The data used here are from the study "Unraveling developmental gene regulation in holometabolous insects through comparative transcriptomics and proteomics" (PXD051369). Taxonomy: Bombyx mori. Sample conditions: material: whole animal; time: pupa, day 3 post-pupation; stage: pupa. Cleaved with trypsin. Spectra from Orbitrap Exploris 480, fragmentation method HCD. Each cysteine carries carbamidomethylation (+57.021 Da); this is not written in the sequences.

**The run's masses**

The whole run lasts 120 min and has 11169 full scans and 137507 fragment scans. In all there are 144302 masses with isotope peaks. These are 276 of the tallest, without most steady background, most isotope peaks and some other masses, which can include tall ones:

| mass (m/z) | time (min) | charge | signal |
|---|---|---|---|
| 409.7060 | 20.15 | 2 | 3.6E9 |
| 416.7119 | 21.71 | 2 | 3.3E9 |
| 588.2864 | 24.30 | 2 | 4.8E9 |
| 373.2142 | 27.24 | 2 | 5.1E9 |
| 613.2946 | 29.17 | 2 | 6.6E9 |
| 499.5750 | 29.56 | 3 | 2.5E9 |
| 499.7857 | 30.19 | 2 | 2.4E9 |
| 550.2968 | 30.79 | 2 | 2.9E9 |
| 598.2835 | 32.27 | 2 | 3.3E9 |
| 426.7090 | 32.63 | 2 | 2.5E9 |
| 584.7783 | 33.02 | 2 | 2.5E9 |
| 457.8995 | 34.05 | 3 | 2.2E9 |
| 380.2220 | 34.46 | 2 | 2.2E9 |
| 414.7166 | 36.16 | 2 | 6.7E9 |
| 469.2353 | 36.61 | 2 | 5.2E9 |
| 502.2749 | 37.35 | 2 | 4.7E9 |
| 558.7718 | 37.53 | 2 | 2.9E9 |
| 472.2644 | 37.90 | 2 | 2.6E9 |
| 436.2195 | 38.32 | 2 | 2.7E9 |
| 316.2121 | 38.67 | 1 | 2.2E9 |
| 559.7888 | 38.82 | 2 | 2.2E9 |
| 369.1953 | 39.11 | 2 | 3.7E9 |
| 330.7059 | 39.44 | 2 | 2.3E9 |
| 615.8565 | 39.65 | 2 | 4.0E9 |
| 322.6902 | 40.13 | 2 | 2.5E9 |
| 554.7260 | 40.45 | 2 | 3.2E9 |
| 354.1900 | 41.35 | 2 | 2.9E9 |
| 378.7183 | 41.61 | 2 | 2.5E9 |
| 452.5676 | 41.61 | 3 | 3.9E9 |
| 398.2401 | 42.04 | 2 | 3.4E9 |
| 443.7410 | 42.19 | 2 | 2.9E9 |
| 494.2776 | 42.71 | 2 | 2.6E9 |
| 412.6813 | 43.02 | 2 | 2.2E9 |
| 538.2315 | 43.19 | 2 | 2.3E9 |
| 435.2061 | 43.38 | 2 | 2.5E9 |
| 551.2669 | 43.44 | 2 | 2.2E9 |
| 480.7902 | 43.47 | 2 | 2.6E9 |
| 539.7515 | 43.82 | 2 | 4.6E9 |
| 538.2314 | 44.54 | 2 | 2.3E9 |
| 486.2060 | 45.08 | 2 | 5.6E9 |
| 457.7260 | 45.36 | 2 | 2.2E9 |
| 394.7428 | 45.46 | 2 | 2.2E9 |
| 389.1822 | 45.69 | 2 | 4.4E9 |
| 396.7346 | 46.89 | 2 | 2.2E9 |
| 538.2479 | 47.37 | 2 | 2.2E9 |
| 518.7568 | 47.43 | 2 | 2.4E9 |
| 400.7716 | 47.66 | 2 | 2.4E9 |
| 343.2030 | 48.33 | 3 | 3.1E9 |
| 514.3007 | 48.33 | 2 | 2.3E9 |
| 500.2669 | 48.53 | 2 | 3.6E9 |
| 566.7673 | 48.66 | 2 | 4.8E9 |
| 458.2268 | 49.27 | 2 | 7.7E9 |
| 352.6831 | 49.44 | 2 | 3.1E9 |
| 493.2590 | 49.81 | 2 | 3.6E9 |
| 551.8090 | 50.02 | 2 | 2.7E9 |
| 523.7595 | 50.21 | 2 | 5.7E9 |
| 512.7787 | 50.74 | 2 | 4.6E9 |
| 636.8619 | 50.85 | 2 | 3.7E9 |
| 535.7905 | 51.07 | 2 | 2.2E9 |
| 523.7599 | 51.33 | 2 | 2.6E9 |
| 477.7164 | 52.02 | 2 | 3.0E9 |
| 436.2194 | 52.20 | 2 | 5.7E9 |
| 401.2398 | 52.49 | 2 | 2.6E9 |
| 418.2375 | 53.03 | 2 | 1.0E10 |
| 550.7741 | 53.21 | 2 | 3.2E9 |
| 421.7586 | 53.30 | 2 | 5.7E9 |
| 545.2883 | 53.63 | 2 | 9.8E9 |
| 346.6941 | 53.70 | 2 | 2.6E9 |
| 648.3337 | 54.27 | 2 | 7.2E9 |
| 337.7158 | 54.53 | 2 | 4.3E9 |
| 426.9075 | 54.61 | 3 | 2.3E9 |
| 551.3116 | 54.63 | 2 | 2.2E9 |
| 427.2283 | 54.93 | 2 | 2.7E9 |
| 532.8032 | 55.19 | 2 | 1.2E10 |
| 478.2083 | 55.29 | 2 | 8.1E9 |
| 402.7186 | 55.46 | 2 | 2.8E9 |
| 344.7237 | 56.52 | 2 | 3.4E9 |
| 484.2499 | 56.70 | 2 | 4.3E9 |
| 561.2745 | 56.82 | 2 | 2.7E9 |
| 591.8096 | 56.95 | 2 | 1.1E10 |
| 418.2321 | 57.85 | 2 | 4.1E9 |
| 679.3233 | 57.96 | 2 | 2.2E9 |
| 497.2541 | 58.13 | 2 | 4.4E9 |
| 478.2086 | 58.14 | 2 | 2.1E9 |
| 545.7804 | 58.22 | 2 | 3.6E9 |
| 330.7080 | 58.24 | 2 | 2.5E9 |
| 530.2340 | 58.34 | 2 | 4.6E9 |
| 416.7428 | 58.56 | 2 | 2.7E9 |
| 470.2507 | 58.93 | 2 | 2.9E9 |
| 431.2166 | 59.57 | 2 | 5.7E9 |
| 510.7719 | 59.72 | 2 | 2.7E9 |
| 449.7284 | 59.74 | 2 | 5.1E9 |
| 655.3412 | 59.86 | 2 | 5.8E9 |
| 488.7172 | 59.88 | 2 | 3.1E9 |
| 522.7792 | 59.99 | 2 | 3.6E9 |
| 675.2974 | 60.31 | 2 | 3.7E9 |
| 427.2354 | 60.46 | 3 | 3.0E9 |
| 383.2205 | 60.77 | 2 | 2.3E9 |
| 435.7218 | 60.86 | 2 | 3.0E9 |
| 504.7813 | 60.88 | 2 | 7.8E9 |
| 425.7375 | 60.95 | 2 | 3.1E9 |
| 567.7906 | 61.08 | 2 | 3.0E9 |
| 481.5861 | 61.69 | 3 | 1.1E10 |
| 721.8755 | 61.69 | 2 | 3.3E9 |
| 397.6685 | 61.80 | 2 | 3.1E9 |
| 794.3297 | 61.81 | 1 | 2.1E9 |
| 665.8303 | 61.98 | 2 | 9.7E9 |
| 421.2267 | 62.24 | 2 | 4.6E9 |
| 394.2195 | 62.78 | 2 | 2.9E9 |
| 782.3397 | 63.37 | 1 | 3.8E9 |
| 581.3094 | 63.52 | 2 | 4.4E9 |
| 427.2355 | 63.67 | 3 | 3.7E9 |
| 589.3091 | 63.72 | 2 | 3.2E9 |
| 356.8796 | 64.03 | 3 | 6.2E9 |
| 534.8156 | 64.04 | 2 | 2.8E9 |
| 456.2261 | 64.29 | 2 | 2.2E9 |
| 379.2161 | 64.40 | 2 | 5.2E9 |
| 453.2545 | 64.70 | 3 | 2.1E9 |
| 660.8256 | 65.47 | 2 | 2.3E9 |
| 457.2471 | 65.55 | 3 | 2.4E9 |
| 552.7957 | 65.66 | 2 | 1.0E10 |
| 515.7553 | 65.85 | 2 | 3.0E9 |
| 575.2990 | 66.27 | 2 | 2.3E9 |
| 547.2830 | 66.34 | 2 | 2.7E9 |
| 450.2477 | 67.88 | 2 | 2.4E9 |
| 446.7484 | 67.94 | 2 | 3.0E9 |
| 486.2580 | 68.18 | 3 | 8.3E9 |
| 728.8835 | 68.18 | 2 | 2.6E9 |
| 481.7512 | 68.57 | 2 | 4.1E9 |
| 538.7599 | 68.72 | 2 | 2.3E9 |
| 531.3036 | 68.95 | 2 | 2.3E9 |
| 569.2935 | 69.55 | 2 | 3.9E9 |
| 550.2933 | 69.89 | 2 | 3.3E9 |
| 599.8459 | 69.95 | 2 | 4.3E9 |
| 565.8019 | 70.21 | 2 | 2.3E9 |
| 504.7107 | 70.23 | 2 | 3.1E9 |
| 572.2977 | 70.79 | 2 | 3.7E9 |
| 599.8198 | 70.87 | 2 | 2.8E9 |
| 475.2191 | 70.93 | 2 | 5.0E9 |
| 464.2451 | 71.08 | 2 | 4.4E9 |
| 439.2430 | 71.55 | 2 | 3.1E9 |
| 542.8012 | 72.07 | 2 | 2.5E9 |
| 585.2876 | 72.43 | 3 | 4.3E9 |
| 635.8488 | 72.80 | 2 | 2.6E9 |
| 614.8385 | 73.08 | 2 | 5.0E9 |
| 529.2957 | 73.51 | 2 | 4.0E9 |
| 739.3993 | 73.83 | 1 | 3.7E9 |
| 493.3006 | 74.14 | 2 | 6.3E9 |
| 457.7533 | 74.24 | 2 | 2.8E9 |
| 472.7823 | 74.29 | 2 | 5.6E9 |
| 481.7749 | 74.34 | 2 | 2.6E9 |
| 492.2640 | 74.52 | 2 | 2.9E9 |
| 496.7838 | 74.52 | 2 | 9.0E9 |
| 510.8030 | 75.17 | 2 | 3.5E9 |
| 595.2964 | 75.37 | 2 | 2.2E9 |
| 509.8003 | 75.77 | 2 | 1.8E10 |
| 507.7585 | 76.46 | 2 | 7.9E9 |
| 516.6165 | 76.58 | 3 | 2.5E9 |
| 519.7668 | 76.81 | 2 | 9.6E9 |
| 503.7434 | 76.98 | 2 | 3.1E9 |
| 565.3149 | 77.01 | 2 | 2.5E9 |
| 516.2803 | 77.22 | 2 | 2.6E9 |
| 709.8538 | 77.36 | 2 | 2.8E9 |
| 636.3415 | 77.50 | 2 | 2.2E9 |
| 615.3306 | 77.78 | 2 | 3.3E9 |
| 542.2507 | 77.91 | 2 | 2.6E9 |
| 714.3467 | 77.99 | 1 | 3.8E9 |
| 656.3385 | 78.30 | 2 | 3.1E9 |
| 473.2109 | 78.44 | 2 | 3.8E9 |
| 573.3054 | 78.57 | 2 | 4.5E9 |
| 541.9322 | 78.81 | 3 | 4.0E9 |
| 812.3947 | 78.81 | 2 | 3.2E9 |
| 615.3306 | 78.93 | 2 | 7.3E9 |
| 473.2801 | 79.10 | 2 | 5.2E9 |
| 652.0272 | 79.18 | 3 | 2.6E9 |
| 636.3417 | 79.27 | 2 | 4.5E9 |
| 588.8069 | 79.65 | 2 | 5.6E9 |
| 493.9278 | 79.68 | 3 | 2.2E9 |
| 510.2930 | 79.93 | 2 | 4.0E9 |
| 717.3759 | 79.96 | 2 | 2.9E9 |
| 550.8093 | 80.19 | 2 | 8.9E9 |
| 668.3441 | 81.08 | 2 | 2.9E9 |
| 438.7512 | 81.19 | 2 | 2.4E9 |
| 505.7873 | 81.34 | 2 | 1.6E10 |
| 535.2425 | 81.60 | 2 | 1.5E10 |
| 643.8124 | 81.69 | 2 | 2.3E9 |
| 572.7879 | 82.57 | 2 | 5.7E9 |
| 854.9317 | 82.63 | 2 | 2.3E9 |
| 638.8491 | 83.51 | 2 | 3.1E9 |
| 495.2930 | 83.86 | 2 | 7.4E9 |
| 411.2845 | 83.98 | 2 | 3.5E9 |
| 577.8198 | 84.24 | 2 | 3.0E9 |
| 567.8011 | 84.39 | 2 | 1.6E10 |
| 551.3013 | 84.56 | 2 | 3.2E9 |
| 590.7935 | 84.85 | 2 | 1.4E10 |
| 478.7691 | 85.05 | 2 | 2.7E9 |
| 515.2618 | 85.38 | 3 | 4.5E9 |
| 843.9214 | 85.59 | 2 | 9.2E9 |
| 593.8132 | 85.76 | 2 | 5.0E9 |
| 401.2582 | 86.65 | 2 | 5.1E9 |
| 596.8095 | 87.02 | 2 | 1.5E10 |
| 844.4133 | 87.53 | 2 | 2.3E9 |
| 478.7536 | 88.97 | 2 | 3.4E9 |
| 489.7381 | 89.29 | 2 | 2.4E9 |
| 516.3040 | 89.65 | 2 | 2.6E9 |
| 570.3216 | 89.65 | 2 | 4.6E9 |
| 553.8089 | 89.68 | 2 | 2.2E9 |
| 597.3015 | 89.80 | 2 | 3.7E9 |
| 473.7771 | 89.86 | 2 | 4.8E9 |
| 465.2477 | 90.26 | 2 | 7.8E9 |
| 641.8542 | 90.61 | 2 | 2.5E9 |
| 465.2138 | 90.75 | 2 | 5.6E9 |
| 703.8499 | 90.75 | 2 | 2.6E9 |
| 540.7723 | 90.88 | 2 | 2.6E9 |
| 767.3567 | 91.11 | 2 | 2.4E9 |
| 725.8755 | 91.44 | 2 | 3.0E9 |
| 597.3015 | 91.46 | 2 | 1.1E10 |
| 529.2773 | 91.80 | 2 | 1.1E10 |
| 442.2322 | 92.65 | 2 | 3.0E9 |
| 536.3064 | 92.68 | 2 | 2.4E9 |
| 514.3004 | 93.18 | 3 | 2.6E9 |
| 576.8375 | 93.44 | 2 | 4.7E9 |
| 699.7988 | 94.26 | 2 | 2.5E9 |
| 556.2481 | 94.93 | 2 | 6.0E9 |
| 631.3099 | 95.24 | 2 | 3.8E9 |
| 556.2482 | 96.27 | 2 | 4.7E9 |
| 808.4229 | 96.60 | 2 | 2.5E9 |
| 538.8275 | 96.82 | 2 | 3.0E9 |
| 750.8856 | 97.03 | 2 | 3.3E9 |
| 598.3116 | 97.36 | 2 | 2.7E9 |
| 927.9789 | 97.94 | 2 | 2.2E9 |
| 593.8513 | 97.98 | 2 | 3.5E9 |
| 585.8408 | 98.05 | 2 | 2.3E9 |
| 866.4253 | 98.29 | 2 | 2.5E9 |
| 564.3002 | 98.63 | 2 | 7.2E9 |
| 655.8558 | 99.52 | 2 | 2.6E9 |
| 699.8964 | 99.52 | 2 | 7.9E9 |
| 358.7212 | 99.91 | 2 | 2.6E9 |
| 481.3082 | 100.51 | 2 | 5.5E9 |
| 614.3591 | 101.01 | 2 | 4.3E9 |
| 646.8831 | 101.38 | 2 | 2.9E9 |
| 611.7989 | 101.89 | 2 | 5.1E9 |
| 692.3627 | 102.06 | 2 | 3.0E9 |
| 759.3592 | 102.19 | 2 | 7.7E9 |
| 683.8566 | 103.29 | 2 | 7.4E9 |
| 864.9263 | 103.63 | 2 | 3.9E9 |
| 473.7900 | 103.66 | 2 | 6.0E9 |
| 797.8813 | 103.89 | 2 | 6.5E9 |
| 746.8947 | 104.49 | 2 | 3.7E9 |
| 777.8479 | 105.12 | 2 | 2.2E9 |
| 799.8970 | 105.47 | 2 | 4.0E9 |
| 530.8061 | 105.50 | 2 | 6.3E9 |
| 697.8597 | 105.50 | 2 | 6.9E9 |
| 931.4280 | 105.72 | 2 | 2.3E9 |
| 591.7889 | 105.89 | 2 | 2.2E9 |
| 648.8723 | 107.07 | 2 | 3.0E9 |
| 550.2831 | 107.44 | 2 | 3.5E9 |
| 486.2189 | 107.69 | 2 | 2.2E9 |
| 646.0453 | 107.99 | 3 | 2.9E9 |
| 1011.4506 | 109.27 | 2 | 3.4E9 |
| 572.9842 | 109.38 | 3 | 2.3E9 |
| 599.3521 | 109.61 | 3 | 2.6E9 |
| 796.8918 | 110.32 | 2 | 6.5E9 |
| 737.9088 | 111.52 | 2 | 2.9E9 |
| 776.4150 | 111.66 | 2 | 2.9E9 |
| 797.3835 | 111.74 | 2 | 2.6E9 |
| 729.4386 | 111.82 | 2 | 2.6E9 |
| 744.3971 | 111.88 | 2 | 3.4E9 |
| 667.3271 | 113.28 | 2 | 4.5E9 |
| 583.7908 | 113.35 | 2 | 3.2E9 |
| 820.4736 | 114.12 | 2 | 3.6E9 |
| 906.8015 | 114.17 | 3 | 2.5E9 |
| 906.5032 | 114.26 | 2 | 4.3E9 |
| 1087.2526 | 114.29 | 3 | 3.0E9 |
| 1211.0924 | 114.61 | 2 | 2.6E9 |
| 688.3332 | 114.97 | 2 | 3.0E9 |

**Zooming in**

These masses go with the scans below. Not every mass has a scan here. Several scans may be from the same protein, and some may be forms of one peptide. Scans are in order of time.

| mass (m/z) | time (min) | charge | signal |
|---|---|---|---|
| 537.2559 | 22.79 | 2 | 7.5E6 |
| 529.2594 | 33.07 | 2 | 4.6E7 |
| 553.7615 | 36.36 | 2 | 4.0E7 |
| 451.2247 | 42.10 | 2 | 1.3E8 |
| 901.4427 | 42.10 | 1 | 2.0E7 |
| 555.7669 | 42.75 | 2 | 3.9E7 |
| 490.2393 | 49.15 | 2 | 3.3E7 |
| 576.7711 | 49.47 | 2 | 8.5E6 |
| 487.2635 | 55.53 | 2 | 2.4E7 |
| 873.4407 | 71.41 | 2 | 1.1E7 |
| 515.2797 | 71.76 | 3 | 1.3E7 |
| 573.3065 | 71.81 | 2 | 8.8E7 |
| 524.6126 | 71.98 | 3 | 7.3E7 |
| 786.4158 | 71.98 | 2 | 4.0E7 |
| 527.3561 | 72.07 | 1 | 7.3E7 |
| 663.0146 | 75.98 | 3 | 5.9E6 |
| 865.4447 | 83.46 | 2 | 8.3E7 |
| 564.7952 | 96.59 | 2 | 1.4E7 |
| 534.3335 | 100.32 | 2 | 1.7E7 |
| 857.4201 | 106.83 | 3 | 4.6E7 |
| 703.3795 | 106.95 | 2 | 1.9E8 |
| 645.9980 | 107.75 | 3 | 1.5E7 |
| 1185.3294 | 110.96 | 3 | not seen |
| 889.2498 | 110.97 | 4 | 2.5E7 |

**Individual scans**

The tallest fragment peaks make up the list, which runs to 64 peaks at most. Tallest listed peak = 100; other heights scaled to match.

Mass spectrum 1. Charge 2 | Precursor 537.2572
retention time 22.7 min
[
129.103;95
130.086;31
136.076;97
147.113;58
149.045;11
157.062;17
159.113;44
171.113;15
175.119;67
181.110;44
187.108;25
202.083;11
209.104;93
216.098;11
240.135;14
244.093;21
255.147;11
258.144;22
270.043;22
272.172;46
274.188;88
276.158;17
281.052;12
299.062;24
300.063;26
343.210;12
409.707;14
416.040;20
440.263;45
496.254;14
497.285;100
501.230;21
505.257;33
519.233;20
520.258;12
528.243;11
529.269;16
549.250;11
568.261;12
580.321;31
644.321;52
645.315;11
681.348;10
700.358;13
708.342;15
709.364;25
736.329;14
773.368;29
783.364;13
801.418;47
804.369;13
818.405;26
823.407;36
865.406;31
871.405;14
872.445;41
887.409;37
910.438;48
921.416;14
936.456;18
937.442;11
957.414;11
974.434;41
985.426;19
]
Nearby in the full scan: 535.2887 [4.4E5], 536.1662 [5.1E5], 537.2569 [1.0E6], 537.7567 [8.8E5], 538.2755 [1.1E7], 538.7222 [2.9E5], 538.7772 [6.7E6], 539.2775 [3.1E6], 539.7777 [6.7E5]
Matched peaks:
159.113	a2
175.119	y1
187.108	b2
255.147	y2-NH3
272.172	y2
343.210	y3
440.263	y4
497.285	y5
505.257	parent-CH4SO++
580.321	y6-CH4SO
644.321	y6
709.364	y7-CH4SO
773.368	y7
823.407	y8-CH4SO
887.409	y8
910.438	y9-CH4SO
957.414	y9-NH3
974.434	y9
Candidate peptides:
* VSNEM[+15.9949]GPAPR: 99%
From: Lambda-crystallin-like protein (101740023, A0A8R1WNR1)

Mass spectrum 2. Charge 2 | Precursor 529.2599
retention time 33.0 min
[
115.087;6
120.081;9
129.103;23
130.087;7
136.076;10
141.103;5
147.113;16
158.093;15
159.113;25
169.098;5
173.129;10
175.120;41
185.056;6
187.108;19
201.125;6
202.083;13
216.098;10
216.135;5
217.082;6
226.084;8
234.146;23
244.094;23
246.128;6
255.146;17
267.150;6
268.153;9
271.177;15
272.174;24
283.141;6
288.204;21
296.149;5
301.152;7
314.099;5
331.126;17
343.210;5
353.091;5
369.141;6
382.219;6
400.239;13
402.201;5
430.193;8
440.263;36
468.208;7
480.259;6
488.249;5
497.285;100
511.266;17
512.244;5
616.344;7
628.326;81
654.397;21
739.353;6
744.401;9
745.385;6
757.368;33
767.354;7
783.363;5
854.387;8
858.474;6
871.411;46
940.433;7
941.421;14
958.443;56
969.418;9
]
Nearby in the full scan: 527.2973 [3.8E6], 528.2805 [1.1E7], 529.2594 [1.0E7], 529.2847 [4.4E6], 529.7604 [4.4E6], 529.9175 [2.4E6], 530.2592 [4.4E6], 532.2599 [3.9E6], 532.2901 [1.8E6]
Compared with scan 1, the neutral mass is about 15.99 Da lighter. Recurring here: scan 1's b2, y1, y2, y3, y4 and y5. Moved by the same mass: that scan's y6 to 628.326, y7 to 757.368, y8 to 871.411, y9 to 958.443.
Matched peaks:
158.093	y1-NH3
159.113	a2
169.098	b2-H2O
175.120	y1
187.108	b2
202.083	internal SN
216.098	internal NE-CO
226.084	internal NE-H2O
244.094	internal NE
255.146	y2-NH3
272.174	y2
283.141	b3-H2O
301.152	b3
331.126	internal SNE
343.210	y3
402.201	a4
430.193	b4
440.263	y4
480.259	y5-NH3
497.285	y5
628.326	y6
739.353	y7-H2O
757.368	y7
854.387	y8-NH3
871.411	y8
940.433	y9-H2O
941.421	y9-NH3
958.443	y9
Candidate peptides:
* VSNEMGPAPR: 99%
From: Lambda-crystallin-like protein (101740023, A0A8R1WNR1)

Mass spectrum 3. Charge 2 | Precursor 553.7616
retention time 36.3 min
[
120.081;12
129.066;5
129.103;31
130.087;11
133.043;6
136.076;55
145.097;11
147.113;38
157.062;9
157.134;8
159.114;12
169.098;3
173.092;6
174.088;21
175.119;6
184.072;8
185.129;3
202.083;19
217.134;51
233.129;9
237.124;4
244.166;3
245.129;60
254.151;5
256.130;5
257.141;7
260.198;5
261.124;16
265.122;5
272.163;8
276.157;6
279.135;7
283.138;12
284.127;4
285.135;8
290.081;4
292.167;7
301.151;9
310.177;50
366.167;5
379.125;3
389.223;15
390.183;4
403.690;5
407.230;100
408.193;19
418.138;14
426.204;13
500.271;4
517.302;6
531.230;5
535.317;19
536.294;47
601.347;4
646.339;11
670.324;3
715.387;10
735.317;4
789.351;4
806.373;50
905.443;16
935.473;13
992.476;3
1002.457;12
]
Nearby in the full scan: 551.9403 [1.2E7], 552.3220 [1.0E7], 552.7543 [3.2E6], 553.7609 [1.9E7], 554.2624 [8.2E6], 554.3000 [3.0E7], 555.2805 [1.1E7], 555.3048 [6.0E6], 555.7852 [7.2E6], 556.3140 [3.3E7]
Matched peaks:
129.103	y1-H2O
130.087	y1-NH3
133.043	C(cam) immonium
147.113	y1
174.088	a2
184.072	b2-H2O
202.083	b2
276.157	y2
283.138	b3-H2O
284.127	b3-NH3
301.151	b3
403.690	y6++
418.138	internal CEQ
500.271	y4-NH3
517.302	y4
646.339	y5
789.351	y6-NH3
806.373	y6
905.443	y7
992.476	y8
Candidate peptides:
* NSVCEQLEK: 99%
From: Lambda-crystallin-like protein (101740023, A0A8R1WNR1)

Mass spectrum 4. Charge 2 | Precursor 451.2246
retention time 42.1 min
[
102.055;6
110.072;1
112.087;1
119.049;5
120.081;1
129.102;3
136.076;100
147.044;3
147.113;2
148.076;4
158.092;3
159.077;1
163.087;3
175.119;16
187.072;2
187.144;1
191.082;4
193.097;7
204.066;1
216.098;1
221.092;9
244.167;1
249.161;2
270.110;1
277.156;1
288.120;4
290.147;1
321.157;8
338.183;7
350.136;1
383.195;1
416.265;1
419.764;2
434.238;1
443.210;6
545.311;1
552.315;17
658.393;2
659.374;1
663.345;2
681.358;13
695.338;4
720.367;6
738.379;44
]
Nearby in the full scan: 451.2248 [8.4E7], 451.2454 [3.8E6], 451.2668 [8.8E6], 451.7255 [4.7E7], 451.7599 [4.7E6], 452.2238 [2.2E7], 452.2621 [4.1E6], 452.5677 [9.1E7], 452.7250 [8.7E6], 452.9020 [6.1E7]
Matched peaks:
102.055	E immonium
112.087	R-NH3 immonium
136.076	Y immonium
158.092	y1-NH3
159.077	internal GE-CO
175.119	y1
187.072	internal GE
193.097	a2
221.092	b2
249.161	internal IY-CO
270.110	internal GET-H2O
277.156	internal IY
288.120	internal GET
321.157	y2-NH3
338.183	y2
350.136	b3
434.238	y3-NH3
552.315	y4
663.345	y5-H2O
681.358	y5
720.367	y6-H2O
738.379	y6
Candidate peptides:
* YGETIYR: 85%
* another sequence or form: 15%
From: Lambda-crystallin-like protein (101740023, A0A8R1WNR1)

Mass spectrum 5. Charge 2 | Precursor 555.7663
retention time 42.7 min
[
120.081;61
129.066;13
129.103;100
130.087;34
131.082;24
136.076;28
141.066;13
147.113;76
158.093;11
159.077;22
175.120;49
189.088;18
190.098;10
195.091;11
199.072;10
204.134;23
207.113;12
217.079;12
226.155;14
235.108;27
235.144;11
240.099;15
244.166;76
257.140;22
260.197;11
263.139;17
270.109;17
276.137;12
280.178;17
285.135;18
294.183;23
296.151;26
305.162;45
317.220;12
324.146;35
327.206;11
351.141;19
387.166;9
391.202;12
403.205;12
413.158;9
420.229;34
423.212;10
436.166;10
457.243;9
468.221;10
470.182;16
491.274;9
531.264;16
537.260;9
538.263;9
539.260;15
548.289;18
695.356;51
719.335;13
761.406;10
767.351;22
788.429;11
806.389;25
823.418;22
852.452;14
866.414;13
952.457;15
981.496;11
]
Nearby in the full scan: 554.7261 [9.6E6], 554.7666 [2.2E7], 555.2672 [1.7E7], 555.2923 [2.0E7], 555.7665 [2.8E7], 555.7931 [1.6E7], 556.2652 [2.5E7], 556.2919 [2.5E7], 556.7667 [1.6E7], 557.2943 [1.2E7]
Matched peaks:
120.081	F immonium
129.103	y1-H2O
130.087	y1-NH3
131.082	a2
141.066	b2-H2O
147.113	y1
159.077	b2
260.197	y2
270.109	b3-H2O
403.205	y3-NH3
420.229	y3
436.166	internal FQC
468.221	y7-NH3++
531.264	y4-NH3
548.289	y4
695.356	y5
806.389	y6-NH3
823.418	y6
952.457	y7
Candidate peptides:
* ASEQFQCIK: 99%
From: Lambda-crystallin-like protein (101740023, A0A8R1WNR1)
Apparently also in the isolation window: HWVNTEVPK (2+), giving y2 244.166, b2 324.146, b3 423.212, b4 537.260, b6 767.351, b7 866.414

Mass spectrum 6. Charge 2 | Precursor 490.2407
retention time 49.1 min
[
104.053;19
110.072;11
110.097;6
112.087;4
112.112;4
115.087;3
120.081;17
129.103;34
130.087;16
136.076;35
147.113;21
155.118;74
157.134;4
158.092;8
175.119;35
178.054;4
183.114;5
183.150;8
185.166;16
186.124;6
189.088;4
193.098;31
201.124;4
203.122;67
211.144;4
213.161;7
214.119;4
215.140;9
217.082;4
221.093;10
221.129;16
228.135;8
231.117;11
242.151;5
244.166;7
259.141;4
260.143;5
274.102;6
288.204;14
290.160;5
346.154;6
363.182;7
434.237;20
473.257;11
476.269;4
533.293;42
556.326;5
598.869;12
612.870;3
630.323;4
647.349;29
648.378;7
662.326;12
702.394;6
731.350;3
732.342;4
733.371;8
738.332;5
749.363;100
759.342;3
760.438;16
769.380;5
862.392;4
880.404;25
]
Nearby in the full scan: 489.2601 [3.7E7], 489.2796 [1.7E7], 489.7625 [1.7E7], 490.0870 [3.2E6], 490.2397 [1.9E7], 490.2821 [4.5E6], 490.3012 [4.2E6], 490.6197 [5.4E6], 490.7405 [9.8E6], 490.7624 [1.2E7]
Matched peaks:
104.053	M immonium
112.087	R-NH3 immonium
158.092	y1-NH3
175.119	y1
203.122	a2
228.135	internal GLG
231.117	b2
274.102	internal SEG
346.154	y3-NH3
363.182	y3
476.269	y4
533.293	y5
662.326	y6
731.350	y7-H2O
732.342	y7-NH3
749.363	y7
862.392	y8-H2O
880.404	y8
Candidate peptides:
* VMSEGLGMR: 99%
From: Lambda-crystallin-like protein (101740023, A0A8R1WNR1)

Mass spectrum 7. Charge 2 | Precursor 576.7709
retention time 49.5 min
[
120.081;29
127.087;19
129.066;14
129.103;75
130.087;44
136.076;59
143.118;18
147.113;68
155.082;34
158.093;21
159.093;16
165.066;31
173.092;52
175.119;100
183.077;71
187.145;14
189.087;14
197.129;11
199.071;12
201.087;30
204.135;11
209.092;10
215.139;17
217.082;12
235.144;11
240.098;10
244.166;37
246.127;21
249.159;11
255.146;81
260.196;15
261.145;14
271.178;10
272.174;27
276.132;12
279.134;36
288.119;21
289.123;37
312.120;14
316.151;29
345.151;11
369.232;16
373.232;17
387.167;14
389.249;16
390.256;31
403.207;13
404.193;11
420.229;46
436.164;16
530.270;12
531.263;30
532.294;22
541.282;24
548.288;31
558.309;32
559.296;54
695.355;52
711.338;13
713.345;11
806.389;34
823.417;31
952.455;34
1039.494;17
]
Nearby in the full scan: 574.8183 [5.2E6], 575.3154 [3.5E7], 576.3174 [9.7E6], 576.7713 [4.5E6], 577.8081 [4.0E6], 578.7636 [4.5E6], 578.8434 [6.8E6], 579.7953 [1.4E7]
Compared with scan 5, this peptide measures about 42.01 Da heavier. Recurring here: that scan's y1, y2, y3, y4, y5, y6 and y7. Moved by the same mass: that scan's b2 to 201.087.
Matched peaks:
120.081	F immonium
129.103	y1-H2O
130.087	y1-NH3
147.113	y1
173.092	a2
183.077	b2-H2O
201.087	b2
260.196	y2
312.120	b3-H2O
403.207	y3-NH3
404.193	internal QFQ
420.229	y3
436.164	internal FQC
531.263	y4-NH3
548.288	y4
695.355	y5
806.389	y6-NH3
823.417	y6
952.455	y7
1039.494	y8
Candidate peptides:
* [+42.0106]-ASEQFQCIK: 85%
* another sequence or form: 15%
From: Lambda-crystallin-like protein (101740023, A0A8R1WNR1)

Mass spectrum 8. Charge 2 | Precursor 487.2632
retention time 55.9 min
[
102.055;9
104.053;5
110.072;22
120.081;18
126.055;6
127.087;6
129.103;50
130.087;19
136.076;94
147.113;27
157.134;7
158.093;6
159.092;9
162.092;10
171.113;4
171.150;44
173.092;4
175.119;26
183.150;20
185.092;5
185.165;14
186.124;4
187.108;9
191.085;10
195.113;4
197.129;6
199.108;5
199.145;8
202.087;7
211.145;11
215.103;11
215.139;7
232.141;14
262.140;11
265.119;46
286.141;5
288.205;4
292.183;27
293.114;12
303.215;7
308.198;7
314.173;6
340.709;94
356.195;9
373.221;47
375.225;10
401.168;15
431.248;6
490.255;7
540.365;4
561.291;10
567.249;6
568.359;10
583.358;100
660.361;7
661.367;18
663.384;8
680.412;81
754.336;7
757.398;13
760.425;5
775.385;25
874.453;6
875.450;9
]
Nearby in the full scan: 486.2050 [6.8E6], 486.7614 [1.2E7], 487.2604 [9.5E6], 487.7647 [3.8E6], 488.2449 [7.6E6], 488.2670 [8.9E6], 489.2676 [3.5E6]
Matched peaks:
129.103	y1-H2O
130.087	y1-NH3
147.113	y1
171.150	a2
199.145	b2
262.140	y2
314.173	b3
375.225	y3
490.255	y4
561.291	y5
660.361	y6
775.385	y7
874.453	y8
Candidate peptides:
* VVDVADIDK: 99%
From: Lambda-crystallin-like protein (101740023, A0A8R1WNR1)

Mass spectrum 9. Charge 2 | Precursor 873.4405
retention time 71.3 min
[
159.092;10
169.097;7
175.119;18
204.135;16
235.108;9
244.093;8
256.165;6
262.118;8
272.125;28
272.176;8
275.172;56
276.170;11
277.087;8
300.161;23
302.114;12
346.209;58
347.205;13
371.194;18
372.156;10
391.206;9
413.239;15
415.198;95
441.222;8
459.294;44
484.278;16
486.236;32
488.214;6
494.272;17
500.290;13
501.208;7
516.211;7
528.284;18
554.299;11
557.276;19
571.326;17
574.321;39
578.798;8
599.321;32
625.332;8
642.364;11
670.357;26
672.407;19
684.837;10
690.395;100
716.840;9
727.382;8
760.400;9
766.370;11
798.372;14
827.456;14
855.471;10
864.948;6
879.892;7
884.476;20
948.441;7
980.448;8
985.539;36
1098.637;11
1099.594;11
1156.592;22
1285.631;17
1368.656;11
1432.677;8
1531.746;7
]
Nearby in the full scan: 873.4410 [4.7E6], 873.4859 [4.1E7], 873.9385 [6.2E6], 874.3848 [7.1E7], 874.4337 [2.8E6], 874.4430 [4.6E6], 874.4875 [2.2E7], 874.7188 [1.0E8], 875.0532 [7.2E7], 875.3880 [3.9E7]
Matched peaks:
175.119	y1
276.170	y2
372.156	b3-H2O
484.278	y9-H2O++
501.208	b4-H2O
670.357	y12-NH3++
672.407	y6
864.948	parent-NH3++
985.539	y9
1098.637	y10
Candidate peptides:
* EIM[+15.9949]EEIGQQPVSLTR: 90%
From: Lambda-crystallin-like protein (101740023, A0A8R1WNR1)
Apparently also in the isolation window: VGDFNESNYYM[+15.9949]EGNTGHPVFATR (3+), giving b3 272.125, y3 347.205, y4 494.272, y6 690.395, y7 827.456, y8 884.476, y11 1156.592, y12 1285.631, y13 1432.677

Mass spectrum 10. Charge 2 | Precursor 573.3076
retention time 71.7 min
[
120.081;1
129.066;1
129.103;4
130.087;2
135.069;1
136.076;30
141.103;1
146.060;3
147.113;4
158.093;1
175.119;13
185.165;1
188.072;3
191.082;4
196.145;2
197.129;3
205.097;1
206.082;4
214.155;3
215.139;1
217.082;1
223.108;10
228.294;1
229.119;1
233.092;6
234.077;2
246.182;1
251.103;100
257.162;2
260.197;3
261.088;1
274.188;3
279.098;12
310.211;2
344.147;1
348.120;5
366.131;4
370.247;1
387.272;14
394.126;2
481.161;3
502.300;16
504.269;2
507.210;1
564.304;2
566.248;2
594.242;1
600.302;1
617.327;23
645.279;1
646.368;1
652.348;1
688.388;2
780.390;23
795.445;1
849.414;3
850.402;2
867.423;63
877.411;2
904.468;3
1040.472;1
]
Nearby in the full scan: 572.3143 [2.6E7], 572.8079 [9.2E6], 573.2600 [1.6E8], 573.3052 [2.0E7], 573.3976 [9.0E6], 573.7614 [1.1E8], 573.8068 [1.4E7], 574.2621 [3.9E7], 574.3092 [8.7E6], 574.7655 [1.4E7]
Matched peaks:
129.103	y1-H2O
130.087	y1-NH3
147.113	y1
214.155	a2
260.197	y2
504.269	y4
564.304	parent-H2O++
688.388	y6
904.468	y8
Candidate peptides:
* QITDAIEDIK: 90%
From: Lambda-crystallin-like protein (101740023, A0A8R1WNR1)
Apparently also in the isolation window: DYSYDDLVR (2+), giving y1 175.119, y2 274.188, b2 279.098, b3 366.131, y3 387.272, y4 502.300, y5 617.327, y6 780.390, y7 867.423

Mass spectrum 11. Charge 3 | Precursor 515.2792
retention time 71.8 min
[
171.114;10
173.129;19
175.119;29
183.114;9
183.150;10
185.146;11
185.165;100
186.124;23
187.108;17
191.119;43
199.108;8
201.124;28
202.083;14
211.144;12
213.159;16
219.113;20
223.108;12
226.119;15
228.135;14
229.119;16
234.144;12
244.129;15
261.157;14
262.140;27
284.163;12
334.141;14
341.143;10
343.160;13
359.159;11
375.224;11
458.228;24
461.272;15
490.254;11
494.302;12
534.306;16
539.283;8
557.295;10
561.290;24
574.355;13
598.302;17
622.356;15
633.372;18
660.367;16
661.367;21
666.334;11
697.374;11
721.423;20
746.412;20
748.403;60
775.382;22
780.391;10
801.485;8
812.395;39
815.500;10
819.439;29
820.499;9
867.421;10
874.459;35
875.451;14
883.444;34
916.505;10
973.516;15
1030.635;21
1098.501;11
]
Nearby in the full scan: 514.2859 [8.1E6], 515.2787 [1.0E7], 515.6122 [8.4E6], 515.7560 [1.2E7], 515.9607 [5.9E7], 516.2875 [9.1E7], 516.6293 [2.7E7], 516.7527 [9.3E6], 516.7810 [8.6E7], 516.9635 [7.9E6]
Relative to scan 8, the neutral mass is about 570.30 Da heavier. The peaks in common include scan 8's y2, y3, y4, y5, y6, y7 and y8.
Matched peaks:
185.165	a2
213.159	b2
244.129	y2-H2O
262.140	y2
359.159	internal DDK
375.224	y3
458.228	internal VDDK
490.254	y4
561.290	y5
660.367	y6
666.334	y12++
775.382	y7
874.459	y8
973.516	y9
Candidate peptides:
* LVDDKVVDVADIDK: 99%
From: Lambda-crystallin-like protein (101740023, A0A8R1WNR1)
Apparently also in the isolation window: FADVM[+15.9949]IYR (2+), giving y1 175.119, b2 219.113, b3 334.141, y4 598.302, y5 697.374, y6 812.395

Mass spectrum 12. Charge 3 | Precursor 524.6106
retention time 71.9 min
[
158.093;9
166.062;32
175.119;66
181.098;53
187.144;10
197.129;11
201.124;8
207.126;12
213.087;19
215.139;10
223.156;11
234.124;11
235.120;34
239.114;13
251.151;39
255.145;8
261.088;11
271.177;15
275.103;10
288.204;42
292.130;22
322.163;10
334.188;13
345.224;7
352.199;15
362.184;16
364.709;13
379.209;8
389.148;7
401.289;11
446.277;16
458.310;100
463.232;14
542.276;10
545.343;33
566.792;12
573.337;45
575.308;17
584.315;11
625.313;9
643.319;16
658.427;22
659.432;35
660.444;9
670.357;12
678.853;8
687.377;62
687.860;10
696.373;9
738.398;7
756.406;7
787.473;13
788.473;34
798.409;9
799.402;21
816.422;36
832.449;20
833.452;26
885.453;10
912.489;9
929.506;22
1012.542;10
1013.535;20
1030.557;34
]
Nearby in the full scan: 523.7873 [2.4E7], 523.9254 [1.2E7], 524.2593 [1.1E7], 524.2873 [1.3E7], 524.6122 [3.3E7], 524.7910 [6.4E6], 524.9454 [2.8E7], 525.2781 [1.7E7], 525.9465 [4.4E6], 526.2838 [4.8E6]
Matched peaks:
158.093	y1-NH3
175.119	y1
187.144	internal TL-CO
197.129	internal TL-H2O
215.139	internal TL
223.156	internal LH-CO
239.114	internal HT
251.151	internal LH
271.177	y2-NH3
275.103	b2-NH3
288.204	y2
292.130	b2
322.163	b5++
334.188	internal LHT-H2O
352.199	internal LHT
379.209	internal QLH
401.289	y3
458.310	y4
542.276	b4
573.337	y5
575.308	y10-H2O++
584.315	y10++
625.313	b5-H2O
643.319	b5
670.357	y6-NH3
687.377	y6
696.373	y12-NH3++
738.398	b6-H2O
756.406	b6
798.409	y7-H2O
799.402	y7-NH3
816.422	y7
885.453	b7
912.489	y8-NH3
929.506	y8
1012.542	y9-H2O
1013.535	y9-NH3
1030.557	y9
Candidate peptides:
* YQLHTLENDGLLR: 99%
From: Lambda-crystallin-like protein (101740023, A0A8R1WNR1)
Apparently also in the isolation window: AGMEIVTGIR (2+), giving y3 345.224, b4 389.148, y4 446.277, y5 545.343, y6 658.427, y7 787.473

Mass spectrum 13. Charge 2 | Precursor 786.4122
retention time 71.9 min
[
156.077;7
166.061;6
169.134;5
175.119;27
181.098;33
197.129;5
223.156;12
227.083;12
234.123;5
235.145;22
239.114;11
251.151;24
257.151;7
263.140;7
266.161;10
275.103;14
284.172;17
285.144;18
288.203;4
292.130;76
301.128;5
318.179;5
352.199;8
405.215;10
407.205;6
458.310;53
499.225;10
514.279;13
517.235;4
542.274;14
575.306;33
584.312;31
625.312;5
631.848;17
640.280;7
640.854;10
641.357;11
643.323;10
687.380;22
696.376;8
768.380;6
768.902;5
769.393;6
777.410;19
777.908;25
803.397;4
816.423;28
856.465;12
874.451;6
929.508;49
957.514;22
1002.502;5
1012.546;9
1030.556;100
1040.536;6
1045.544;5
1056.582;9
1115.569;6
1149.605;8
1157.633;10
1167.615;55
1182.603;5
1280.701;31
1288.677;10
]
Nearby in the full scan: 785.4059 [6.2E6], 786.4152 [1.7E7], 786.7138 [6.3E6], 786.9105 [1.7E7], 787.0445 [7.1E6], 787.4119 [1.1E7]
Same neutral mass as scan 12, at another charge and at about the same time. Recurring here: scan 12's y1, y2, y4, y6, y7, y8, y9 and y10++.
Matched peaks:
175.119	y1
223.156	internal LH-CO
239.114	internal HT
251.151	internal LH
275.103	b2-NH3
288.203	y2
292.130	b2
352.199	internal LHT
405.215	b3
458.310	y4
514.279	a4
542.274	b4
575.306	y10-H2O++
584.312	y10++
625.312	b5-H2O
631.848	y11-H2O++
640.854	y11++
641.357	y11++ M+1
643.323	b5
687.380	y6
696.376	y12-NH3++
777.410	parent-H2O++
777.908	parent-NH3++
816.423	y7
929.508	y8
1012.546	y9-H2O
1030.556	y9
1149.605	y10-H2O
1167.615	y10
1280.701	y11
Candidate peptides:
* YQLHTLENDGLLR: 99%
From: Lambda-crystallin-like protein (101740023, A0A8R1WNR1)

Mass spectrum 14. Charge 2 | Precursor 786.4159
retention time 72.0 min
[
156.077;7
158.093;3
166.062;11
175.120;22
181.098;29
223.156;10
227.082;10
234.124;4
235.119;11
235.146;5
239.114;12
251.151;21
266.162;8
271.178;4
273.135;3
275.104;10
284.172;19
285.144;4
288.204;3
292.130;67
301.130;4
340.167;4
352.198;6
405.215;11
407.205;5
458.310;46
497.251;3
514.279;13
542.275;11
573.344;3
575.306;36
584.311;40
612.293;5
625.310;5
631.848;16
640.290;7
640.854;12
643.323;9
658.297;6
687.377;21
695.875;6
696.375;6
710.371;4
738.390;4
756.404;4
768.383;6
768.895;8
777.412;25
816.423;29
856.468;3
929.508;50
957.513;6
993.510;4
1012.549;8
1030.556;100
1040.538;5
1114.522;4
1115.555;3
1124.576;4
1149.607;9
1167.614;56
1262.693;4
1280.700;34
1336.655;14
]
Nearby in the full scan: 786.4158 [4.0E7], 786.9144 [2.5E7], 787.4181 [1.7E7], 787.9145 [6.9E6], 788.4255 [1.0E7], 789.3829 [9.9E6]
Same neutral mass as scan 12, at another charge and at about the same time. Shared peaks include scan 12's y1, y2, y4, y6, y7, y8, y9 and y10++.
Matched peaks:
158.093	y1-NH3
175.120	y1
223.156	internal LH-CO
239.114	internal HT
251.151	internal LH
271.178	y2-NH3
275.104	b2-NH3
288.204	y2
292.130	b2
352.198	internal LHT
405.215	b3
458.310	y4
514.279	a4
542.275	b4
575.306	y10-H2O++
584.311	y10++
625.310	b5-H2O
631.848	y11-H2O++
640.854	y11++
643.323	b5
687.377	y6
695.875	y12-H2O++
696.375	y12-NH3++
738.390	b6-H2O
756.404	b6
777.412	parent-H2O++
816.423	y7
929.508	y8
1012.549	y9-H2O
1030.556	y9
1114.522	b9
1149.607	y10-H2O
1167.614	y10
1262.693	y11-H2O
1280.700	y11
Candidate peptides:
* YQLHTLENDGLLR: 99%
From: Lambda-crystallin-like protein (101740023, A0A8R1WNR1)

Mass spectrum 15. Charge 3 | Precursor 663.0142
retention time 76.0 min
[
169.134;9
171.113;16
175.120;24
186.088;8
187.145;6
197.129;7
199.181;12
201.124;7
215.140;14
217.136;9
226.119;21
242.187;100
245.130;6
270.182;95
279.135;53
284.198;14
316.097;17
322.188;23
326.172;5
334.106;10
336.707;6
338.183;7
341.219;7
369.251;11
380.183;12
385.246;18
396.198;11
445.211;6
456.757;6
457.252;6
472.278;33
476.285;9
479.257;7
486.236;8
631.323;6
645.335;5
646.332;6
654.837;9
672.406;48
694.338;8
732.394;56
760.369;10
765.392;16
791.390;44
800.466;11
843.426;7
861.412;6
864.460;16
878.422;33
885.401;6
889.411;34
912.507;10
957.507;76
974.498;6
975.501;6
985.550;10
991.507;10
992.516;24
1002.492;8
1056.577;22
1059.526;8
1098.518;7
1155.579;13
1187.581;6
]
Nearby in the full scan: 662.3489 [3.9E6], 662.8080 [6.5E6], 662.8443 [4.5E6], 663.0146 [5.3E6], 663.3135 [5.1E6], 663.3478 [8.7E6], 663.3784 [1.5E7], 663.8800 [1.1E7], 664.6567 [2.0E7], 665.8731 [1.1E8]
Relative to scan 9, this peptide measures about 241.15 Da heavier. The peaks in common include scan 9's y1, y6 and y9.
Matched peaks:
175.120	y1
336.707	y6++
445.211	b7++
476.285	y4
631.323	b5
672.406	y6
760.369	b6
791.390	b14-NH3++
800.466	y7
861.412	a7
889.411	b7
974.498	a8
975.501	a8 M+1
985.550	y9
1002.492	b8
1059.526	b9
1187.581	b10
Candidate peptides:
* TREIMEEIGQQPVSLTR: 99%
From: Lambda-crystallin-like protein (101740023, A0A8R1WNR1)

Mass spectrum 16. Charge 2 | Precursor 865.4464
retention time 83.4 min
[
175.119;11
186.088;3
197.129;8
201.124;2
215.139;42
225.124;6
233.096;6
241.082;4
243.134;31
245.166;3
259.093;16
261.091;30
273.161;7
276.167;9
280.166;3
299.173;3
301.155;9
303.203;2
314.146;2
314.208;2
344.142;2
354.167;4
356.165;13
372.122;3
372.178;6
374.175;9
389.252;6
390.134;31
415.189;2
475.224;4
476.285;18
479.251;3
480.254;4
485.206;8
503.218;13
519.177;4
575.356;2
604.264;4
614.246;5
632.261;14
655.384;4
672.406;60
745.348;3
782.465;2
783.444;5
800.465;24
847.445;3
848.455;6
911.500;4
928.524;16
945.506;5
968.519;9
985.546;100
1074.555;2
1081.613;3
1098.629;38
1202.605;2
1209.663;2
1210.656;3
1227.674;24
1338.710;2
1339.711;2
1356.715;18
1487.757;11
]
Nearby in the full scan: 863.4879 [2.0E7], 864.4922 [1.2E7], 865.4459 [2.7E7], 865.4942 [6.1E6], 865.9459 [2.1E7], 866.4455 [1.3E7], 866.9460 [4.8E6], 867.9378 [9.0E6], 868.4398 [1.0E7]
Compared with scan 9, this peptide measures about 15.99 Da lighter. Shared peaks include that scan's y1, y2, y6, y9 and y10.
Matched peaks:
175.119	y1
186.088	internal GQ
197.129	internal PV
201.124	internal SL
215.139	a2
225.124	b2-H2O
233.096	internal ME-CO
241.082	internal EE-H2O
243.134	b2
259.093	internal EE
261.091	internal ME
276.167	y2
299.173	internal IGQ
314.146	internal GQQ
354.167	internal EEI-H2O
356.165	b3-H2O
372.122	internal MEE-H2O
372.178	internal EEI
374.175	b3
389.252	y3
390.134	internal MEE
475.224	a4
476.285	y4
485.206	b4-H2O
503.218	b4
575.356	y5
604.264	a5
614.246	b5-H2O
632.261	b5
655.384	y6-NH3
672.406	y6
745.348	b6
783.444	y7-NH3
800.465	y7
911.500	y8-NH3
928.524	y8
968.519	y9-NH3
985.546	y9
1081.613	y10-NH3
1098.629	y10
1209.663	y11-H2O
1210.656	y11-NH3
1227.674	y11
1338.710	y12-H2O
1339.711	y12-H2O M+1
1356.715	y12
1487.757	y13
Candidate peptides:
* EIMEEIGQQPVSLTR: 99%
From: Lambda-crystallin-like protein (101740023, A0A8R1WNR1)

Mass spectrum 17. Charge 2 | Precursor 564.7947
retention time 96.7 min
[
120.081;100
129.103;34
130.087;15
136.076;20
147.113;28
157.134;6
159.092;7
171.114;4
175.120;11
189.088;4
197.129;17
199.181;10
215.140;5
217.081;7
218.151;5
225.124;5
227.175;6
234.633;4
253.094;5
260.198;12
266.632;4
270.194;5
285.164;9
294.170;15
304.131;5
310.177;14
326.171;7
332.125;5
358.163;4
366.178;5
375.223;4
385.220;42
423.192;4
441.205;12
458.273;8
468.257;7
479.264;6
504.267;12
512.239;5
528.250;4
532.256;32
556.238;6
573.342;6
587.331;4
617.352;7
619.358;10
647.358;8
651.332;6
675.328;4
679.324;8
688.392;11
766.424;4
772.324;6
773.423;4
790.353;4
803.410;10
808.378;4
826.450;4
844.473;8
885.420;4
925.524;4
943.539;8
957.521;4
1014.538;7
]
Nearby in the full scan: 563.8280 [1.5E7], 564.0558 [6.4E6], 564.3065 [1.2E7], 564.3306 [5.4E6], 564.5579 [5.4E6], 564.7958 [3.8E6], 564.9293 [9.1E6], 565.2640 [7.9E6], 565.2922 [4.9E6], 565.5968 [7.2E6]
Relative to scan 10, the neutral mass is about 17.03 Da lighter. The peaks in common include scan 10's y1, y2, y4 and y6.
Matched peaks:
129.103	y1-H2O
130.087	y1-NH3
147.113	y1
197.129	a2
225.124	b2
260.198	y2
326.171	b3
358.163	internal IED
375.223	y3
423.192	b4-H2O
441.205	b4
504.267	y4
512.239	b5
617.352	y5
688.392	y6
803.410	y7
Candidate peptides:
* [-17.0265]-QITDAIEDIK: 99%
From: Lambda-crystallin-like protein (101740023, A0A8R1WNR1)

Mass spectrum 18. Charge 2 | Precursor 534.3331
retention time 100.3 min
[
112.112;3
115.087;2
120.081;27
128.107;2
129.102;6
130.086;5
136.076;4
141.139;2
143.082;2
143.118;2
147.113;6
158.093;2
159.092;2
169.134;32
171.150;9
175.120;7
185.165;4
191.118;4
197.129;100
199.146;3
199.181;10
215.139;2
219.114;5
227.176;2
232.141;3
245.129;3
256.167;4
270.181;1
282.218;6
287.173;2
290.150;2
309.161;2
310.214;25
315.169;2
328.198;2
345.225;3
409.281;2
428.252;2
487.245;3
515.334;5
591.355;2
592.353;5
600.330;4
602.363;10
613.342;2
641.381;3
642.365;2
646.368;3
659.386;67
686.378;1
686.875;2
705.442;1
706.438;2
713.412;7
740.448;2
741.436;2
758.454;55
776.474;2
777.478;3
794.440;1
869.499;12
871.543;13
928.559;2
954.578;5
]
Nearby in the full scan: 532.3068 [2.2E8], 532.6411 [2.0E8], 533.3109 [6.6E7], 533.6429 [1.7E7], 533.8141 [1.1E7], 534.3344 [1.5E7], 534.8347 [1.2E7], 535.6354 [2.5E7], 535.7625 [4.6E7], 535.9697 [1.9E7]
Matched peaks:
112.112	a1
158.093	y1-NH3
169.134	a2
175.120	y1
197.129	b2
199.181	internal LI-CO
227.176	internal LI
232.141	y2
270.181	internal GIV
282.218	a3
310.214	b3
315.169	internal GSGL
328.198	y3-NH3
345.225	y3
409.281	b4
515.334	y5
602.363	y6
641.381	y7-H2O
642.365	y7-NH3
659.386	y7
740.448	y8-H2O
758.454	y8
871.543	y9
928.559	y10
Candidate peptides:
* [+26.0157]-IGIVGSGLIGR: 85%
* another sequence or form: 15%
From: Lambda-crystallin-like protein (101740023, A0A8R1WNR1)

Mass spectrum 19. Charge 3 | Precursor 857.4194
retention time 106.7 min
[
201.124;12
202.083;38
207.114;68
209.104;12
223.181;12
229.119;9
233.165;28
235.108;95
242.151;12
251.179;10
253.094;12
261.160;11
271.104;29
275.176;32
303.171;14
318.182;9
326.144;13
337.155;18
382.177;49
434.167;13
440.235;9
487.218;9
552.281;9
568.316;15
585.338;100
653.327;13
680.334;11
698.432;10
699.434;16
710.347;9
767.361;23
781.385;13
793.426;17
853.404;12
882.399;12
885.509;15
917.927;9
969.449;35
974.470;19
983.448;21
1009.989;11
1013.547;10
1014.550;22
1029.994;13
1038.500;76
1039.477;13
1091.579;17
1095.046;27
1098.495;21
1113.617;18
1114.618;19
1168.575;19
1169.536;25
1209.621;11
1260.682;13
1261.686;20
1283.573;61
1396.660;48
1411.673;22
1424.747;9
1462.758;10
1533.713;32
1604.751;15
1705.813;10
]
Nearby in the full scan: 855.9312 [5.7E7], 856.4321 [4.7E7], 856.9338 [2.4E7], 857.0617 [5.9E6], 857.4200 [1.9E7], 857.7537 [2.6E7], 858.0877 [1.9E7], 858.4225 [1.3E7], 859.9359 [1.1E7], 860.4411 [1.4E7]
Matched peaks:
201.124	internal ID-CO
207.114	a2
209.104	internal AH
229.119	internal ID
233.165	internal FL-CO
235.108	b2
242.151	internal LGA
261.160	internal FL
318.182	internal FLG
382.177	b3
552.281	b5
653.327	y5
767.361	y13++
781.385	y6
853.404	y15++
917.927	y16++
969.449	y8
974.470	y17++
1009.989	y18++
1029.994	y19-NH3++
1038.500	y19++
1095.046	y20++
1098.495	y9
1168.575	y21++
1169.536	y10
1283.573	y11
1396.660	y12
1533.713	y13
1604.751	y14
1705.813	y15
Candidate peptides:
* YAFLGALETAHLNAEGMQSYIDR: 99%
From: Lambda-crystallin-like protein (101740023, A0A8R1WNR1)

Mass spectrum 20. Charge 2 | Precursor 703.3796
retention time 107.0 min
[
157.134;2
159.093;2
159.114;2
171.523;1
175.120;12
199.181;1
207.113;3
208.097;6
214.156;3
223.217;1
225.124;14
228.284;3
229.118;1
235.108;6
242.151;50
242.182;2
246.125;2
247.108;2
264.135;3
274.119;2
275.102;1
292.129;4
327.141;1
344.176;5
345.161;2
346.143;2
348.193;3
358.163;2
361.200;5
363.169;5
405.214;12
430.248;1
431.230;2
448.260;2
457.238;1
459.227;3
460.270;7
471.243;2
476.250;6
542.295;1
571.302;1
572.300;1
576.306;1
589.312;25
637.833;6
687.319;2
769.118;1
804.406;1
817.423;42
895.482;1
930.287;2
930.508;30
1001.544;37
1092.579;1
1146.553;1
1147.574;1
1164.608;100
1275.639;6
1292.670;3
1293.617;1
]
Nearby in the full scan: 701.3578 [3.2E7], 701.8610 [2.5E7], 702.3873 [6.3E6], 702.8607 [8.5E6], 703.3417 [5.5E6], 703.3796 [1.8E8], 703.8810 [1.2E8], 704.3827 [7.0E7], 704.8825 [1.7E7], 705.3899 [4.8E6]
Matched peaks:
159.093	W immonium
175.120	y1
207.113	internal YA-CO
214.156	a2
225.124	b2-NH3
229.118	internal LD
235.108	internal YA
242.151	b2
264.135	internal QY-CO
292.129	internal QY
344.176	y2-NH3
348.193	internal YAI
358.163	internal LDE
361.200	y2
363.169	internal QYA
405.214	b3
448.260	a4
459.227	b4-NH3
460.270	y3
476.250	b4
571.302	y4-H2O
589.312	y4
637.833	y10-H2O++
817.423	y6
930.508	y7
1001.544	y8
1147.574	y9-NH3
1164.608	y9
1275.639	y10-NH3
1292.670	y10
Candidate peptides:
* IQYAILDEVWR: 99%
From: Lambda-crystallin-like protein (101740023, A0A8R1WNR1)

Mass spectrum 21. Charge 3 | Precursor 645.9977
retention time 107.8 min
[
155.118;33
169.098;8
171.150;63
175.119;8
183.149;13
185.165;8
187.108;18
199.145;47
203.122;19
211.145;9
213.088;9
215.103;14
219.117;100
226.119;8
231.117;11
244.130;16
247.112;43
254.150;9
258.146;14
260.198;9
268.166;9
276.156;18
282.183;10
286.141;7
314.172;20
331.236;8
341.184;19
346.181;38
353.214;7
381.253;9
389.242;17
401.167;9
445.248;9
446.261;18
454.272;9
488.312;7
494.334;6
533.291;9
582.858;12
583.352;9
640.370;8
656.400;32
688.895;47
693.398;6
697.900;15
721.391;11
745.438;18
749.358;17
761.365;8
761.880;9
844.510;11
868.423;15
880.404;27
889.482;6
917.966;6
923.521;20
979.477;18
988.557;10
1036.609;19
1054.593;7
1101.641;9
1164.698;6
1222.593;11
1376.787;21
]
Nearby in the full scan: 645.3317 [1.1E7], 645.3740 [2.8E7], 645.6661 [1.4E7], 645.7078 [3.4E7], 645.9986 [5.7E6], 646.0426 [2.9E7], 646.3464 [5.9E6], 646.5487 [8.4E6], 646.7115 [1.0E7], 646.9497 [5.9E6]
Matched peaks:
171.150	a2
175.119	y1
199.145	b2
286.141	internal DVA
314.172	b3
401.167	internal DVAD
533.291	y5
749.358	y7
761.365	y14++
868.423	y16++
880.404	y8
917.966	y17++
979.477	y9
1054.593	b10
1222.593	y11
Candidate peptides:
* VVDVADIDKVMSEGLGMR picked at isotope +2: 99%
From: Lambda-crystallin-like protein (101740023, A0A8R1WNR1)

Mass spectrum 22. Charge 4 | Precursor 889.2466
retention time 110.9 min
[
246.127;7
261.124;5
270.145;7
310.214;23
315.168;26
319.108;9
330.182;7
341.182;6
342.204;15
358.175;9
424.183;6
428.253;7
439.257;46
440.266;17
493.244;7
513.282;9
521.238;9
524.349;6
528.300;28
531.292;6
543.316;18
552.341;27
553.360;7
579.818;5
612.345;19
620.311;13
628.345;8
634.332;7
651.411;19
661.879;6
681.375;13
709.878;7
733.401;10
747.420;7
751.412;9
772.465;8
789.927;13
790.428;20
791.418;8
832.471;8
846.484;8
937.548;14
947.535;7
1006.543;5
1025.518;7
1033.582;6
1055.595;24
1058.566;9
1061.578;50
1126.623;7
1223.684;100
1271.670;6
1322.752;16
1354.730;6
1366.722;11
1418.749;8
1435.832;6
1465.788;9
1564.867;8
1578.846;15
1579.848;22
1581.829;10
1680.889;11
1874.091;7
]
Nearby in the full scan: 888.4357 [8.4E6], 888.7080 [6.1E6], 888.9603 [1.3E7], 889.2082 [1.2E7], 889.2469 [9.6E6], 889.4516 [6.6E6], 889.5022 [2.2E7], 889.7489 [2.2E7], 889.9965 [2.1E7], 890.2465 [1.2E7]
Matched peaks:
261.124	internal PY
310.214	internal VPL
315.168	b3
342.204	internal LVE
358.175	internal PPY
428.253	b4
439.257	internal PLVE
513.282	internal PWTK
521.238	internal PPYY
528.300	y9++
531.292	b10++
543.316	y5
552.341	internal PLVEI
579.818	b11++
612.345	y11++
620.311	internal PPYYV
628.345	b12++
651.411	internal PLVEIV
661.879	y12++
681.375	internal PAPWTK
709.878	b13++
733.401	b7-H2O
751.412	b7
772.465	y7
832.471	y15++
937.548	y17++
947.535	b9
1033.582	a10
1055.595	y9
1061.578	b10
1126.623	y10
1223.684	y11
1322.752	y12
1418.749	b13
1435.832	y13
1564.867	y14
1680.889	b15
1874.091	y17
Candidate peptides:
* SQVIVSHPVNPPYYVPLVEIVPAPWTKPEVAK: 99%
From: Lambda-crystallin-like protein (101740023, A0A8R1WNR1)

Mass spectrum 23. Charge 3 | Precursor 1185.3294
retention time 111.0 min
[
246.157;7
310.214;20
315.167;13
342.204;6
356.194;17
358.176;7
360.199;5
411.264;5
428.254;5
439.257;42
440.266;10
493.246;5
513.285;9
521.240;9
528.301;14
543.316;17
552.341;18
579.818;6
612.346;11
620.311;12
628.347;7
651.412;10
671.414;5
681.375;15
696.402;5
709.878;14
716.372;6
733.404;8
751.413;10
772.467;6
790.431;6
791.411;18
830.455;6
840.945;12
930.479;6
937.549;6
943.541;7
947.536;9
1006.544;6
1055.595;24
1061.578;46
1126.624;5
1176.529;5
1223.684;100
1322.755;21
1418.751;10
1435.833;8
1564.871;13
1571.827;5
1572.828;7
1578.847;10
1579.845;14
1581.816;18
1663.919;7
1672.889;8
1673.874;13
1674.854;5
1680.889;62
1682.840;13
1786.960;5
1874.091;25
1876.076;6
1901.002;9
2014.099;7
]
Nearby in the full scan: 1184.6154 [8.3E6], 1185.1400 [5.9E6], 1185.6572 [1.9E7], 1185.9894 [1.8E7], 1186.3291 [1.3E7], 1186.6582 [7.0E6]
The same neutral mass as scan 22, at another charge and at about the same time. Shared peaks include scan 22's y10, y11, y11++, y12, y13, y14, y17 and y17++.
Matched peaks:
310.214	internal VPL
315.167	b3
342.204	internal LVE
358.176	internal PPY
428.254	b4
439.257	internal PLVE
513.285	internal PWTK
521.240	internal PPYY
528.301	y9++
543.316	y5
552.341	internal PLVEI
579.818	b11++
612.346	y11++
620.311	internal PPYYV
628.347	b12++
651.412	internal PLVEIV
671.414	y6
681.375	internal PAPWTK
709.878	b13++
733.404	b7-H2O
751.413	b7
772.467	y7
791.411	b14++
830.455	b8-H2O
840.945	b15++
937.549	y17++
947.536	b9
1055.595	y9
1061.578	b10
1126.624	y10
1223.684	y11
1322.755	y12
1418.751	b13
1435.833	y13
1564.871	y14
1581.816	b14
1680.889	b15
1874.091	y17
Candidate peptides:
* SQVIVSHPVNPPYYVPLVEIVPAPWTKPEVAK: 90%
From: Lambda-crystallin-like protein (101740023, A0A8R1WNR1)

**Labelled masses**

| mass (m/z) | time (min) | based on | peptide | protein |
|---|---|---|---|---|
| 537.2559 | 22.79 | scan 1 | VSNEM[+15.9949]GPAPR | Lambda-crystallin-like protein (A0A8R1WNR1) |
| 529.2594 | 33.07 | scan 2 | VSNEMGPAPR | Lambda-crystallin-like protein (A0A8R1WNR1) |
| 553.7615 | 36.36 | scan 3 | NSVCEQLEK | Lambda-crystallin-like protein (A0A8R1WNR1) |
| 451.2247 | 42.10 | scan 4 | YGETIYR | Lambda-crystallin-like protein (A0A8R1WNR1) |
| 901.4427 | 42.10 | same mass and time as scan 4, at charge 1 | YGETIYR | Lambda-crystallin-like protein (A0A8R1WNR1) |
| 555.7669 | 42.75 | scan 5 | ASEQFQCIK | Lambda-crystallin-like protein (A0A8R1WNR1) |
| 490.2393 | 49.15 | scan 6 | VMSEGLGMR | Lambda-crystallin-like protein (A0A8R1WNR1) |
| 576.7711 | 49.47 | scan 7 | [+42.0106]-ASEQFQCIK | Lambda-crystallin-like protein (A0A8R1WNR1) |
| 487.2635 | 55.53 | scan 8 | VVDVADIDK | Lambda-crystallin-like protein (A0A8R1WNR1) |
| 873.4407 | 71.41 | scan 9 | EIM[+15.9949]EEIGQQPVSLTR | Lambda-crystallin-like protein (A0A8R1WNR1) |
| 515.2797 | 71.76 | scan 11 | LVDDKVVDVADIDK | Lambda-crystallin-like protein (A0A8R1WNR1) |
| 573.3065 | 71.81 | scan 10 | QITDAIEDIK | Lambda-crystallin-like protein (A0A8R1WNR1) |
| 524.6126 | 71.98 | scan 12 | YQLHTLENDGLLR | Lambda-crystallin-like protein (A0A8R1WNR1) |
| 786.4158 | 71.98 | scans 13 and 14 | YQLHTLENDGLLR | Lambda-crystallin-like protein (A0A8R1WNR1) |
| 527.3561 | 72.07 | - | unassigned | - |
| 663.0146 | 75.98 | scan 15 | TREIMEEIGQQPVSLTR | Lambda-crystallin-like protein (A0A8R1WNR1) |
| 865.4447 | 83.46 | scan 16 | EIMEEIGQQPVSLTR | Lambda-crystallin-like protein (A0A8R1WNR1) |
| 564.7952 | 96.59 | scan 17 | [-17.0265]-QITDAIEDIK | Lambda-crystallin-like protein (A0A8R1WNR1) |
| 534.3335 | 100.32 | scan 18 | [+26.0157]-IGIVGSGLIGR | Lambda-crystallin-like protein (A0A8R1WNR1) |
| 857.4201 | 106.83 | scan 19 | YAFLGALETAHLNAEGMQSYIDR | Lambda-crystallin-like protein (A0A8R1WNR1) |
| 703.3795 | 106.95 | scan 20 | IQYAILDEVWR | Lambda-crystallin-like protein (A0A8R1WNR1) |
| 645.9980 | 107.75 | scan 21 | VVDVADIDKVMSEGLGMR picked at isotope +2 | Lambda-crystallin-like protein (A0A8R1WNR1) |
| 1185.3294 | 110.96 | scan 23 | SQVIVSHPVNPPYYVPLVEIVPAPWTKPEVAK | Lambda-crystallin-like protein (A0A8R1WNR1) |
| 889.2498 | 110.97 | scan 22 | SQVIVSHPVNPPYYVPLVEIVPAPWTKPEVAK | Lambda-crystallin-like protein (A0A8R1WNR1) |

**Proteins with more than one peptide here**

- Scans 1, 2, 3, 4, 5, 6, 7, 8, 9, 10, 11, 12, 13, 14, 15, 16, 17, 18, 19, 20, 21, 22 and 23: 16 peptides of Lambda-crystallin-like protein (101740023, A0A8R1WNR1). These scans cover residues 10-20, 42-64, 69-77, 140-171, 173-189, 199-272 and 280-288 of its 323 residues.